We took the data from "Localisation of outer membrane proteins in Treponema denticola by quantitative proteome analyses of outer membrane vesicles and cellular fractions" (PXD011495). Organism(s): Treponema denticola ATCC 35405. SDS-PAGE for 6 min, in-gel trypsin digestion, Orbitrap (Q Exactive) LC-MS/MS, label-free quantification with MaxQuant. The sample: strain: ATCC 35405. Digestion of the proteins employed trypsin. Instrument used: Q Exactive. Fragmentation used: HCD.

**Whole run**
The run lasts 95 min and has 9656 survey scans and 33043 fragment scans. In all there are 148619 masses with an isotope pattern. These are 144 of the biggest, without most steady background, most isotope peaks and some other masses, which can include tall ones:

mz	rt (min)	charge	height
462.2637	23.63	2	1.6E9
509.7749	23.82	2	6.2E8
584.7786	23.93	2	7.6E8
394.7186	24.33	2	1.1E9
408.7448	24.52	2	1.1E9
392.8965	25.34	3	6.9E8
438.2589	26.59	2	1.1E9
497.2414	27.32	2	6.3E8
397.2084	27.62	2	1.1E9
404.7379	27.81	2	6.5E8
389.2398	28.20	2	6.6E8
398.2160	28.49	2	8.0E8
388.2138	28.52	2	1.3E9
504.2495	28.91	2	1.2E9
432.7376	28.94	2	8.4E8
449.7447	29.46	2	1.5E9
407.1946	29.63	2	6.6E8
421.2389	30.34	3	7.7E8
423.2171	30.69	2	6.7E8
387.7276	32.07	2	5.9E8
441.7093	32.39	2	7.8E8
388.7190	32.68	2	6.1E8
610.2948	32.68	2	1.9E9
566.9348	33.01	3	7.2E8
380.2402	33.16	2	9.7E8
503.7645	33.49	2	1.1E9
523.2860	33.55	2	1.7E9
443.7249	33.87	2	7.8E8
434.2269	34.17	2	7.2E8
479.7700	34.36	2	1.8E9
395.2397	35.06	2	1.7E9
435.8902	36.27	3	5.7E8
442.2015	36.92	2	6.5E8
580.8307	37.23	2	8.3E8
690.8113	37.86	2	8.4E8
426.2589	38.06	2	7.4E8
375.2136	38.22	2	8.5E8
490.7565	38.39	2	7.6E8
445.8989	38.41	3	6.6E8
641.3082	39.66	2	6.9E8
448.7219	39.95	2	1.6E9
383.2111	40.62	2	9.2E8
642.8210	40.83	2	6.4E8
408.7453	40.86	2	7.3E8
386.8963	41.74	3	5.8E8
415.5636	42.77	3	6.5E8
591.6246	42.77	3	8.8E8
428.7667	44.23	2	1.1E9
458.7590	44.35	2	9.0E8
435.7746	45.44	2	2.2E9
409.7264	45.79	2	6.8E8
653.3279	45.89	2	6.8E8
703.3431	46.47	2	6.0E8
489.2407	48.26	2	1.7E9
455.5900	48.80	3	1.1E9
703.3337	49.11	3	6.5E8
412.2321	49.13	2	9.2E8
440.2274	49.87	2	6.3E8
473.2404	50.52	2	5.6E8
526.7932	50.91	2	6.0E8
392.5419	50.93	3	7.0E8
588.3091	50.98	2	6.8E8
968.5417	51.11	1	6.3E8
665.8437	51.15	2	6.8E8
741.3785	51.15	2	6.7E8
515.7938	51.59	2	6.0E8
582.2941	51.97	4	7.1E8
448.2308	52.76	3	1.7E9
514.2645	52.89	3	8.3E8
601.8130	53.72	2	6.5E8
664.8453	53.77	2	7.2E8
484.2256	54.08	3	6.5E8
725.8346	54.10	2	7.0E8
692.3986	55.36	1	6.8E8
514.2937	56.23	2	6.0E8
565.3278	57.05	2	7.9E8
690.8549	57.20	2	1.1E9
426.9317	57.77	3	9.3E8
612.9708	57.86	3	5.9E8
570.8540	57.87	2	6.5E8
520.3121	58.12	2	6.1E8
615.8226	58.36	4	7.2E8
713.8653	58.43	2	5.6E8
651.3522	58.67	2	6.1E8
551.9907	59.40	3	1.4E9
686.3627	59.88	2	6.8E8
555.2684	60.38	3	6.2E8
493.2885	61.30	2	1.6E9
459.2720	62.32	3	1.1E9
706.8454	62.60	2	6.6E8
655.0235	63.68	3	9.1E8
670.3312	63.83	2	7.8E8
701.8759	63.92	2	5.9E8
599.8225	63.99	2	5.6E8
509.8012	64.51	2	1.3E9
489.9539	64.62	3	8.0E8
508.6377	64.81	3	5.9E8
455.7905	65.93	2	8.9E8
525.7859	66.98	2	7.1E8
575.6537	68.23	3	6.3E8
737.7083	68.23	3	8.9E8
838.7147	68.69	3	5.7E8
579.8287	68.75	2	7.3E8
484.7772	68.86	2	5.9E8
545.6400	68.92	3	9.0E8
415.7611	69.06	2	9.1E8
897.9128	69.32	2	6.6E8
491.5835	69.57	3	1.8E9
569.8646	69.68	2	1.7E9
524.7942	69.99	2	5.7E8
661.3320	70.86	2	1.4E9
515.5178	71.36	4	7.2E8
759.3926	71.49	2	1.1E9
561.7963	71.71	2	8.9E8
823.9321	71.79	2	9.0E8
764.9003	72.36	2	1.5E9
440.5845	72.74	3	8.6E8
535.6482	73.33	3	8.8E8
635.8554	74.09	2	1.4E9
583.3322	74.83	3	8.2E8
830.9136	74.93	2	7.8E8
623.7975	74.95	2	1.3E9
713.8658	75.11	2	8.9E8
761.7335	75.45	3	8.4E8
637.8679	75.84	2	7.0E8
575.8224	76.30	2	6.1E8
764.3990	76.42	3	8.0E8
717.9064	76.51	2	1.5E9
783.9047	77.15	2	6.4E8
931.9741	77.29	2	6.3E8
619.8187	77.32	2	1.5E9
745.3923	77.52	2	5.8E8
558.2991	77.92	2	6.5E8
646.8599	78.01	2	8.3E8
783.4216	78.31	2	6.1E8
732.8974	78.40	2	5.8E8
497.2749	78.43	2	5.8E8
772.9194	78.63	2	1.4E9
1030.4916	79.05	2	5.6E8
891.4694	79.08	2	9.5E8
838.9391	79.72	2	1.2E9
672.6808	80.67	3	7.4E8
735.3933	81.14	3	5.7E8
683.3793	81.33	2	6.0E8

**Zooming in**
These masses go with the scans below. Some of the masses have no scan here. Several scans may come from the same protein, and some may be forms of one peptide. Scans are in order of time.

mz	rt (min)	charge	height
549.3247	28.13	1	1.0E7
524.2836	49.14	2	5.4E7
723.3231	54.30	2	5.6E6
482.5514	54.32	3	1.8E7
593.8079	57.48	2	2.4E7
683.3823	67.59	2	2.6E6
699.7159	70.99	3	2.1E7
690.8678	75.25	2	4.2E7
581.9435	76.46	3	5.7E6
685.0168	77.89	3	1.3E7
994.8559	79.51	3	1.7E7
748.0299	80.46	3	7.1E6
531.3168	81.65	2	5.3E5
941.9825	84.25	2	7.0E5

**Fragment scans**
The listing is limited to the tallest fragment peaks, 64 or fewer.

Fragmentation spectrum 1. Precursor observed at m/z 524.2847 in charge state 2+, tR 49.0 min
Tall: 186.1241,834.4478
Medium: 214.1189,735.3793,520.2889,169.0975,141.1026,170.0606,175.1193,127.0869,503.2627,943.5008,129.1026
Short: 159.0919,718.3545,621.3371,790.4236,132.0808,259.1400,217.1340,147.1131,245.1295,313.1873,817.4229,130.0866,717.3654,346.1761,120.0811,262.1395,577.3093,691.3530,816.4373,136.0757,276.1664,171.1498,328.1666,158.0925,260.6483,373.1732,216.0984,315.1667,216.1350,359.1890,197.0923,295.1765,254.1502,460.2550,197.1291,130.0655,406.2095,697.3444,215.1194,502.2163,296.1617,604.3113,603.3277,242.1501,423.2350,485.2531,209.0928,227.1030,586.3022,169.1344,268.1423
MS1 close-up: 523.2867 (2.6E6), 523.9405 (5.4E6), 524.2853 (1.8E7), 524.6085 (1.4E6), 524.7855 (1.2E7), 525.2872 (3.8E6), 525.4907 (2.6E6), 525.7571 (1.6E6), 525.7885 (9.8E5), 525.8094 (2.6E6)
Putative peptide: NVVNTPFTR
Posterior probability: 0.99
Marked peaks:
175.1193	y1
276.1664	y2
423.2350	y3
520.2889	y4
260.6483	y4++
621.3371	y5
735.3793	y6
834.4478	y7
214.1189	b2
313.1873	b3
158.0925	y1-NH3
259.1400	y2-NH3
406.2095	y3-NH3
503.2627	y4-NH3
603.3277	y5-H2O
604.3113	y5-NH3
717.3654	y6-H2O
718.3545	y6-NH3
359.1890	y6-H2O++
816.4373	y7-H2O
817.4229	y7-NH3
197.0923	b2-NH3
295.1765	b3-H2O
296.1617	b3-NH3
186.1241	a2
216.0984	NT internal
217.1340	PF-CO internal
245.1295	PF internal
315.1667	VNT internal
328.1666	TPF-H2O internal
346.1761	TPF internal
120.0811	imm(F)

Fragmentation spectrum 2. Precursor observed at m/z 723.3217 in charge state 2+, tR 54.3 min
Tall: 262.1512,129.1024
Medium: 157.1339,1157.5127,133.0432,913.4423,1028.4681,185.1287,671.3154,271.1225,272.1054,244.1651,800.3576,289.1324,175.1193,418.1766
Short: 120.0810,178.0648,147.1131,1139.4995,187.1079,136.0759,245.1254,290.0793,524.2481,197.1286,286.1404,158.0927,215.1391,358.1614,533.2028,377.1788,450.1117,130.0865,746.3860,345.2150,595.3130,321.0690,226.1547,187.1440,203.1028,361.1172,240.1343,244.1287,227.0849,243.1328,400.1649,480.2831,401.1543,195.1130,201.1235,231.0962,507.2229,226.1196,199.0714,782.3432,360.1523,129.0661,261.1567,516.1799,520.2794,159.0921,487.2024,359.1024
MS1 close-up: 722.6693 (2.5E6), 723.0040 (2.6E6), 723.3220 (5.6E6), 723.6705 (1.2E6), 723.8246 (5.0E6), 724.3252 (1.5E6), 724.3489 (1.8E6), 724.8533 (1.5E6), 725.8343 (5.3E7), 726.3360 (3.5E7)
Putative peptide: C[+57.0215]KEDLEFFDSR
Posterior probability: 0.99
Marked peaks:
175.1193	y1
262.1512	y2
377.1788	y3
524.2481	y4
671.3154	y5
800.3576	y6
913.4423	y7
1028.4681	y8
1157.5127	y9
289.1324	b2
418.1766	b3
533.2028	b4
158.0927	y1-NH3
245.1254	y2-NH3
360.1523	y3-NH3
507.2229	y4-NH3
782.3432	y6-H2O
1139.4995	y9-H2O
271.1225	b2-H2O
272.1054	b2-NH3
400.1649	b3-H2O
516.1799	b4-NH3
133.0432	a1
215.1391	LE-CO internal
243.1328	LE internal
358.1614	EDL internal
487.2024	EDLE internal
120.0810	imm(F)

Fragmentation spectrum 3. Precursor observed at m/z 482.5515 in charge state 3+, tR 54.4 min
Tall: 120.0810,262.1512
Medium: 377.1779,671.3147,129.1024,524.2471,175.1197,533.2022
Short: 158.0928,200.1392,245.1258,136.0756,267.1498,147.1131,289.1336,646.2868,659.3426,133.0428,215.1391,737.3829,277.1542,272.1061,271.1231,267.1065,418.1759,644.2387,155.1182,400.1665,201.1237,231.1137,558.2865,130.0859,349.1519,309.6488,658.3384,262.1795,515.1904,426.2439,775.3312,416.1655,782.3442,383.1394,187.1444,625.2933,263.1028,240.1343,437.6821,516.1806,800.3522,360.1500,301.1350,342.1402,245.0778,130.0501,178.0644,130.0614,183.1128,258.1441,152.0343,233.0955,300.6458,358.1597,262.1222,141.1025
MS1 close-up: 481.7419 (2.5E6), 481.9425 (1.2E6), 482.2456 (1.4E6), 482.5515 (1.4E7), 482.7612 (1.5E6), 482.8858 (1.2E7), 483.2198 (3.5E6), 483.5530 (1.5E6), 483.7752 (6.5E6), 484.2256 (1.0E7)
Same neutral mass as scan 2, in a different charge state and at about the same time. Recurring here: scan 2's b3, b4, y1, y2, y3, y4, y5 and y6.
Putative peptide: C[+57.0215]KEDLEFFDSR
Posterior probability: 0.99
Marked peaks:
175.1197	y1
262.1512	y2
377.1779	y3
524.2471	y4
671.3147	y5
800.3522	y6
289.1336	b2
418.1759	b3
533.2022	b4
267.1065	b4++
646.2868	b5
775.3312	b6
158.0928	y1-NH3
245.1258	y2-NH3
360.1500	y3-NH3
782.3442	y6-H2O
271.1231	b2-H2O
272.1061	b2-NH3
400.1665	b3-H2O
515.1904	b4-H2O
516.1806	b4-NH3
133.0428	a1
240.1343	KE-H2O internal
245.0778	ED internal
258.1441	KE internal
263.1028	FD internal
358.1597	EDL internal
120.0810	imm(F)

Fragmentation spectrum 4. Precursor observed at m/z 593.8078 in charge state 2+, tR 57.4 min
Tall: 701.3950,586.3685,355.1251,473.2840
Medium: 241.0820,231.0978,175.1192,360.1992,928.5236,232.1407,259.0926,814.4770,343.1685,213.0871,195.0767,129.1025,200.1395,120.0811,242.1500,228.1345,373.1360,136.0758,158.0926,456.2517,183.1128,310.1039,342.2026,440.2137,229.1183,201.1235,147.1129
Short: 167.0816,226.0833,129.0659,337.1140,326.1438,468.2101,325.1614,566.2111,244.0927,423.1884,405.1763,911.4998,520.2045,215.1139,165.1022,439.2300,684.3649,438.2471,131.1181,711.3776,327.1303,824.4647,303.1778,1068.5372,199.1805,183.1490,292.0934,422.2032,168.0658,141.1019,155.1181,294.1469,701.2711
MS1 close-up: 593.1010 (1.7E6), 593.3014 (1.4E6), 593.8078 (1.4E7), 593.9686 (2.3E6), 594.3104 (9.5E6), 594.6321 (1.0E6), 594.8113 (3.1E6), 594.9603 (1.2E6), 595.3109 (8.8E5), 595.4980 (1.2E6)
Putative peptide: EENLDILQGR
Posterior probability: 0.99
Marked peaks:
175.1192	y1
232.1407	y2
360.1992	y3
473.2840	y4
586.3685	y5
701.3950	y6
814.4770	y7
928.5236	y8
259.0926	b2
373.1360	b3
158.0926	y1-NH3
215.1139	y2-NH3
684.3649	y6-NH3
911.4998	y8-NH3
241.0820	b2-H2O
355.1251	b3-H2O
468.2101	b4-H2O
231.0978	a2
200.1395	NL-CO internal
201.1235	LD-CO internal
226.0833	EN-H2O internal
228.1345	NL internal
229.1183	LD internal
242.1500	LQ internal
244.0927	EN internal
342.2026	LDI internal

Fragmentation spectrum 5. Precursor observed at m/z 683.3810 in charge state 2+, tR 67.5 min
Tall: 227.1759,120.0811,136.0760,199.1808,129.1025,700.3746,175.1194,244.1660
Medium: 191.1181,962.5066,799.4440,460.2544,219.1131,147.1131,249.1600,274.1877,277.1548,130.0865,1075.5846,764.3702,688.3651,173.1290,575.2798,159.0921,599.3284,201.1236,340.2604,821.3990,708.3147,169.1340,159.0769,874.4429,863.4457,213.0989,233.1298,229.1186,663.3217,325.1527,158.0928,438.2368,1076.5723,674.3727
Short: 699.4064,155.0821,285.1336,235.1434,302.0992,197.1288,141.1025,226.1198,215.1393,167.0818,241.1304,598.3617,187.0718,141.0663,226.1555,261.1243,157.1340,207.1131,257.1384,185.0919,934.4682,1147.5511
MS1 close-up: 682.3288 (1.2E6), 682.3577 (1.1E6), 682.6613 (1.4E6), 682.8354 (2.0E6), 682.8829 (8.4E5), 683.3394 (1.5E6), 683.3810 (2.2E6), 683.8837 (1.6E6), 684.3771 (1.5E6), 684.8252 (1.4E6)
Putative peptide: LLLYVTGM[+15.9949]GNIR
Posterior probability: 0.99
Marked peaks:
175.1194	y1
663.3217	y6
764.3702	y7
863.4457	y8
227.1759	b2
340.2604	b3
158.0928	y1-NH3
599.3284	y6-CH4SO
700.3746	y7-CH4SO
799.4440	y8-CH4SO
962.5066	y9-CH4SO
1075.5846	y10-CH4SO
199.1808	a2
674.3727	precursor-H2O++
136.0760	imm(Y)

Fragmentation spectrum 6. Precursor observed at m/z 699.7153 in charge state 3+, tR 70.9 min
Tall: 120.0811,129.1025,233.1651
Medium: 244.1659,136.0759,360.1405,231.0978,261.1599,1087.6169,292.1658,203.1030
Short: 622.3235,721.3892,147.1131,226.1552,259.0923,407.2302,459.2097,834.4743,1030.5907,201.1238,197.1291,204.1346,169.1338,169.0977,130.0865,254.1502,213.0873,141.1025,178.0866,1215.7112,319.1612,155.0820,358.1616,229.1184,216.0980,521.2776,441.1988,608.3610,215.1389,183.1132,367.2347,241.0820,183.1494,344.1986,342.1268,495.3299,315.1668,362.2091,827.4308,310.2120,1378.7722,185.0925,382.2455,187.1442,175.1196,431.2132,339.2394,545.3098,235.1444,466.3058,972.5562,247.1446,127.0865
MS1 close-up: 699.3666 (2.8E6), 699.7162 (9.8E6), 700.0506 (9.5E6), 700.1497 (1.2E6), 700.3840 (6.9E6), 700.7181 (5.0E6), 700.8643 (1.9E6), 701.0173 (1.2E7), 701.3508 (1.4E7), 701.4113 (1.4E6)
Putative peptide: FLTEEVYKGPVIVTNYPK
Posterior probability: 0.99
Marked peaks:
147.1131	y1
244.1659	y2
407.2302	y3
521.2776	y4
622.3235	y5
721.3892	y6
834.4743	y7
1030.5907	y9
1087.6169	y10
1215.7112	y11
608.3610	y11++
1378.7722	y12
261.1599	b2
362.2091	b3
129.1025	y1-H2O
130.0865	y1-NH3
226.1552	y2-H2O
344.1986	b3-H2O
233.1651	a2
127.0865	GP-CO internal
155.0820	GP internal
169.1338	PV-CO internal
183.1132	VT-H2O internal
187.1442	LT-CO internal
197.1291	PV internal
201.1238	VT internal
203.1030	TE-CO internal
213.0873	TE-H2O internal
215.1389	LT internal
216.0980	TN internal
229.1184	EV internal
231.0978	TE internal
241.0820	EE-H2O internal
254.1502	GPV internal
259.0923	EE internal
292.1658	YK internal
310.2120	PVI internal
315.1668	VTN internal
358.1616	EEV internal
360.1405	TEE internal
367.2347	GPVI internal
382.2455	KGPV internal
459.2097	TEEV internal
120.0811	imm(F)
136.0759	imm(Y)

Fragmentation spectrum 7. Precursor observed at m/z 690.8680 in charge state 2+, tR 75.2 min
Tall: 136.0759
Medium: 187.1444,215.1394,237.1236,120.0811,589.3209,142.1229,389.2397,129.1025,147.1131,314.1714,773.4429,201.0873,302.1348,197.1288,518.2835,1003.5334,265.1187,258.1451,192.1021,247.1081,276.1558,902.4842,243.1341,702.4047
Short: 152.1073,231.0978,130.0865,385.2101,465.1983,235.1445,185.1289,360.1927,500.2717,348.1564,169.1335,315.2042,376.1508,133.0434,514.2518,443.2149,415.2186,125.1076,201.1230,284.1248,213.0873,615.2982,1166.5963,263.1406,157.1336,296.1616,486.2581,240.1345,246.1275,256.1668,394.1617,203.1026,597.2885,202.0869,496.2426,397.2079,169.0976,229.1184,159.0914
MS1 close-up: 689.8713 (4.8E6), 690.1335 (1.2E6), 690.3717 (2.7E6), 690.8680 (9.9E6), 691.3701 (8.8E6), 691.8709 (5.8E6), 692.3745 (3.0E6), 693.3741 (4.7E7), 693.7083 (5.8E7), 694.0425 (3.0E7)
Putative peptide: LTYTEAIAELEK
Posterior probability: 0.99
Marked peaks:
147.1131	y1
276.1558	y2
389.2397	y3
518.2835	y4
589.3209	y5
702.4047	y6
773.4429	y7
902.4842	y8
1003.5334	y9
1166.5963	y10
215.1394	b2
129.1025	y1-H2O
130.0865	y1-NH3
258.1451	y2-H2O
500.2717	y4-H2O
197.1288	b2-H2O
360.1927	b3-H2O
187.1444	a2
157.1336	AI-CO internal
185.1289	AI internal
201.0873	EA internal
203.1026	TE-CO internal
213.0873	TE-H2O internal
231.0978	TE internal
237.1236	TY-CO internal
243.1341	EL internal
247.1081	TY-H2O internal
256.1668	AIA internal
265.1187	TY internal
284.1248	TEA-H2O internal
296.1616	EAI-H2O internal
302.1348	TEA internal
314.1714	EAI internal
376.1508	YTE-H2O internal
385.2101	EAIA internal
394.1617	YTE internal
415.2186	TEAI internal
443.2149	AELE internal
465.1983	YTEA internal
136.0759	imm(Y)

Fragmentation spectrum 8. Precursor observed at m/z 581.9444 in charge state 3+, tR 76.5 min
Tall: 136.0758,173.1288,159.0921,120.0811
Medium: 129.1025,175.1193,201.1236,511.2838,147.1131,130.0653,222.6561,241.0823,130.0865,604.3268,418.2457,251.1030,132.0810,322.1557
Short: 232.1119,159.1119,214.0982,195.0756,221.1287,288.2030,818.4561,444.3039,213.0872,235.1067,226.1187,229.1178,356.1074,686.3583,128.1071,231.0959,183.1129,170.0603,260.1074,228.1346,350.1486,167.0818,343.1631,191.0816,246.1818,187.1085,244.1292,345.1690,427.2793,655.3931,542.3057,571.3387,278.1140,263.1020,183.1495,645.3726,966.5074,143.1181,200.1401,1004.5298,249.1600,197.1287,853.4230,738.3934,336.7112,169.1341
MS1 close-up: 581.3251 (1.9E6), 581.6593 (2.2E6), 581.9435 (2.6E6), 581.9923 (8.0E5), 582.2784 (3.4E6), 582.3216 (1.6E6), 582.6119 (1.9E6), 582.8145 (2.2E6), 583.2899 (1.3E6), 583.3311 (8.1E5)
Putative peptide: EEDYWWYLDLRR
Posterior probability: 0.99
Marked peaks:
175.1193	y1
444.3039	y3
222.6561	y3++
336.7112	y5++
418.2457	y6++
511.2838	y7++
604.3268	y8++
427.2793	y3-NH3
542.3057	y4-NH3
655.3931	y5-NH3
818.4561	y6-NH3
1004.5298	y7-NH3
241.0823	b2-H2O
356.1074	b3-H2O
231.0959	a2
136.0758	imm(Y)
159.0921	imm(W)

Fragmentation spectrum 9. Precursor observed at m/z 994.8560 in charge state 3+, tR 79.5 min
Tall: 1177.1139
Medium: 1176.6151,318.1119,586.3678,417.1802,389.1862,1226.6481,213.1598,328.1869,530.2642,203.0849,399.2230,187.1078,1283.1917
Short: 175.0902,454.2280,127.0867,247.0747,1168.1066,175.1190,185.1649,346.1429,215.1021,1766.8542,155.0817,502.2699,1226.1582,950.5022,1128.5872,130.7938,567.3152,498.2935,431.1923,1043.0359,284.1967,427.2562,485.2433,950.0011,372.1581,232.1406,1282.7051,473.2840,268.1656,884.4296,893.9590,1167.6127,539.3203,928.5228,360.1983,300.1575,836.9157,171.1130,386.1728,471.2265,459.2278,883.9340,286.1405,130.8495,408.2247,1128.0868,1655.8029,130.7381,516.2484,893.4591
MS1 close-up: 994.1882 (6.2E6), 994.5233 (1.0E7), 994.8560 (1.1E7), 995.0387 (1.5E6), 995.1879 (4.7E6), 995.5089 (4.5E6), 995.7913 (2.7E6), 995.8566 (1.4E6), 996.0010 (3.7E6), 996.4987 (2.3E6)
Putative peptide: AMDVLVPGLGEIIGGSEREENLDILQGR via the M+2 peak
Posterior probability: 0.99
Marked peaks:
175.1190	y1
232.1406	y2
360.1983	y3
473.2840	y4
586.3678	y5
928.5228	y8
836.9157	y15++
893.4591	y16++
950.0011	y17++
1043.0359	y19++
1128.0868	y21++
1176.6151	y22++
203.0849	b2
318.1119	b3
417.1802	b4
530.2642	b5
1655.8029	y15-NH3
1167.6127	y22-H2O++
1168.1066	y22-NH3++
175.0902	a2
389.1862	a4
502.2699	a5
127.0867	PG-CO internal
155.0817	PG internal
171.1130	GL internal
185.1649	VL-CO internal
187.1078	DV-CO internal
213.1598	VL internal
215.1021	DV internal
247.0747	MD internal
268.1656	PGL internal
284.1967	IIG internal
300.1575	LGE internal
328.1869	DVL internal
346.1429	MDV internal
427.2562	DVLV internal
454.2280	PGLGE internal
459.2278	MDVL internal
567.3152	PGLGEI internal
893.9590	y16++ isotope
950.5022	y17++ isotope
1128.5872	y21++ isotope
1177.1139	y22++ isotope

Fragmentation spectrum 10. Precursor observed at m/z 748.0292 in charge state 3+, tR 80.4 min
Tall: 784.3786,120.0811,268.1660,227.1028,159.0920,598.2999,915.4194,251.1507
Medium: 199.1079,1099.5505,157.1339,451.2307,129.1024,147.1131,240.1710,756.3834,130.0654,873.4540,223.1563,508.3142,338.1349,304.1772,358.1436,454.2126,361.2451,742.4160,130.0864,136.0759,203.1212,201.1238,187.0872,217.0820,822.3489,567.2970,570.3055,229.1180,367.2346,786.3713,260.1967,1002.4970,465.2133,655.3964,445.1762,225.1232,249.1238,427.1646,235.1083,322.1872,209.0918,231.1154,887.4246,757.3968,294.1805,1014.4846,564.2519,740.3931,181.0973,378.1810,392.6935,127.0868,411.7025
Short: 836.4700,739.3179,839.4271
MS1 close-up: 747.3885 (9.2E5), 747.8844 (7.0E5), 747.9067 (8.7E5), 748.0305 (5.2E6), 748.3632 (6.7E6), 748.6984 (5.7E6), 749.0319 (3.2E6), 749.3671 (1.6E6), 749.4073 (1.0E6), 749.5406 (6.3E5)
Putative peptide: HLAEFWMVEPEMSFFTIK
Posterior probability: 0.99
Marked peaks:
147.1131	y1
260.1967	y2
361.2451	y3
508.3142	y4
742.4160	y6
873.4540	y7
1002.4970	y8
1099.5505	y9
251.1507	b2
322.1872	b3
451.2307	b4
598.2999	b5
784.3786	b6
392.6935	b6++
915.4194	b7
1014.4846	b8
129.1024	y1-H2O
130.0864	y1-NH3
887.4246	y14-H2O++
304.1772	b3-H2O
223.1563	a2
570.3055	a5
756.3834	a6
199.1079	EP-CO internal
201.1238	VE-CO internal
203.1212	MV-CO internal
209.0918	EP-H2O internal
227.1028	EP internal
229.1180	VE internal
231.1154	MV internal
235.1083	SF internal
249.1238	FT internal
358.1436	PEM internal
445.1762	PEMS internal
739.3179	PEMSFF internal
120.0811	imm(F)
159.0920	imm(W)

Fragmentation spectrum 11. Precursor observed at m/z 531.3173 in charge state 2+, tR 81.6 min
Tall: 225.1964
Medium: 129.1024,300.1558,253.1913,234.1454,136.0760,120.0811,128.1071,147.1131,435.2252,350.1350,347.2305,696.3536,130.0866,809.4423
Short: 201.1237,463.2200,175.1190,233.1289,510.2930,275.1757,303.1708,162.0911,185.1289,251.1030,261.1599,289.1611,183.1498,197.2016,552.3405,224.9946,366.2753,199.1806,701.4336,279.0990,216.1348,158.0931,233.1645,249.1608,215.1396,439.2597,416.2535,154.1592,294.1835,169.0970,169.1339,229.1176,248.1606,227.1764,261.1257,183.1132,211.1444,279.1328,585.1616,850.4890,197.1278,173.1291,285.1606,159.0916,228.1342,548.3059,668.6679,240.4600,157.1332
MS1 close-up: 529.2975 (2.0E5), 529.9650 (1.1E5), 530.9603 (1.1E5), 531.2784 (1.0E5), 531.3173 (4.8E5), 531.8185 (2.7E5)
Putative peptide: not identified

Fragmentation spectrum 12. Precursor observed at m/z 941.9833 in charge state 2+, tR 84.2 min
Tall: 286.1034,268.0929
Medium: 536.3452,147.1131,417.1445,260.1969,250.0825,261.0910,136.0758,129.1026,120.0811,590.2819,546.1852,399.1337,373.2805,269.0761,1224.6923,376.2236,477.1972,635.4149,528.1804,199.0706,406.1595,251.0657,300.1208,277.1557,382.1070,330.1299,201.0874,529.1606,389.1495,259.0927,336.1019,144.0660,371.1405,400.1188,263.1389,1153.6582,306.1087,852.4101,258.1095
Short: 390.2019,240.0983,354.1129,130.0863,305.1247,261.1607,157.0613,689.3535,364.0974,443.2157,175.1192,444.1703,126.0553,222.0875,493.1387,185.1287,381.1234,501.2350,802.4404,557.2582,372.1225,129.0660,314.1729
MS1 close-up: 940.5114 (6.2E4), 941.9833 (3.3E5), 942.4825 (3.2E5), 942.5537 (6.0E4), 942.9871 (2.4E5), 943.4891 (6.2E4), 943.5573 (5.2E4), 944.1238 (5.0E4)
Putative peptide: [+42.0106]-ENMELAEEFIVYLLK
Posterior probability: 0.45
Marked peaks:
147.1131	y1
260.1969	y2
373.2805	y3
536.3452	y4
635.4149	y5
1153.6582	y9
1224.6923	y10
286.1034	b2
417.1445	b3
546.1852	b4
129.1026	y1-H2O
130.0863	y1-NH3
268.0929	b2-H2O
269.0761	b2-NH3
399.1337	b3-H2O
400.1188	b3-NH3
528.1804	b4-H2O
529.1606	b4-NH3
144.0660	a1
258.1095	a2
389.1495	a3
185.1287	LA internal
201.0874	AE internal
259.0927	EE internal
261.0910	ME internal
261.1607	FI internal
263.1389	VY internal
277.1557	YL internal
314.1729	ELA internal
330.1299	AEE internal
376.2236	IVY internal
390.2019	EFI internal
406.1595	EEF internal
443.2157	ELAE internal
477.1972	AEEF internal
120.0811	imm(F)
136.0758	imm(Y)

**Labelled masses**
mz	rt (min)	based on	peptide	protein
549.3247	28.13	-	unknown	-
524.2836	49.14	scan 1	NVVNTPFTR	asnS
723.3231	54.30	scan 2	C[+57.0215]KEDLEFFDSR	asnS
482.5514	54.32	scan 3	C[+57.0215]KEDLEFFDSR	asnS
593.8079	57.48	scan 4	EENLDILQGR	asnS
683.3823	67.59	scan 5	LLLYVTGM[+15.9949]GNIR	asnS
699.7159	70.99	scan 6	FLTEEVYKGPVIVTNYPK	asnS
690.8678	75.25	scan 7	LTYTEAIAELEK	asnS
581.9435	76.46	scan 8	EEDYWWYLDLRR	asnS
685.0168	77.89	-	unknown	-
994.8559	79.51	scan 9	AMDVLVPGLGEIIGGSEREENLDILQGR via the M+2 peak	asnS
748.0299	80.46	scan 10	HLAEFWMVEPEMSFFTIK	asnS
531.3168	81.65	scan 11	unknown	-
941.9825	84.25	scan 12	[+42.0106]-ENMELAEEFIVYLLK (only a guess)	asnS, if the peptide is right

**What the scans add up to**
- Scans 1, 2, 3, 4, 5, 6, 7, 8, 9 and 10: 9 peptides of Asparagine--tRNA ligase (asnS, Q73P19). These scans cover residues 250-267, 288-298, 309-329, 351-368, 386-413, 421-432 and 448-459 of its 473 residues. Scan 12 may belong here too.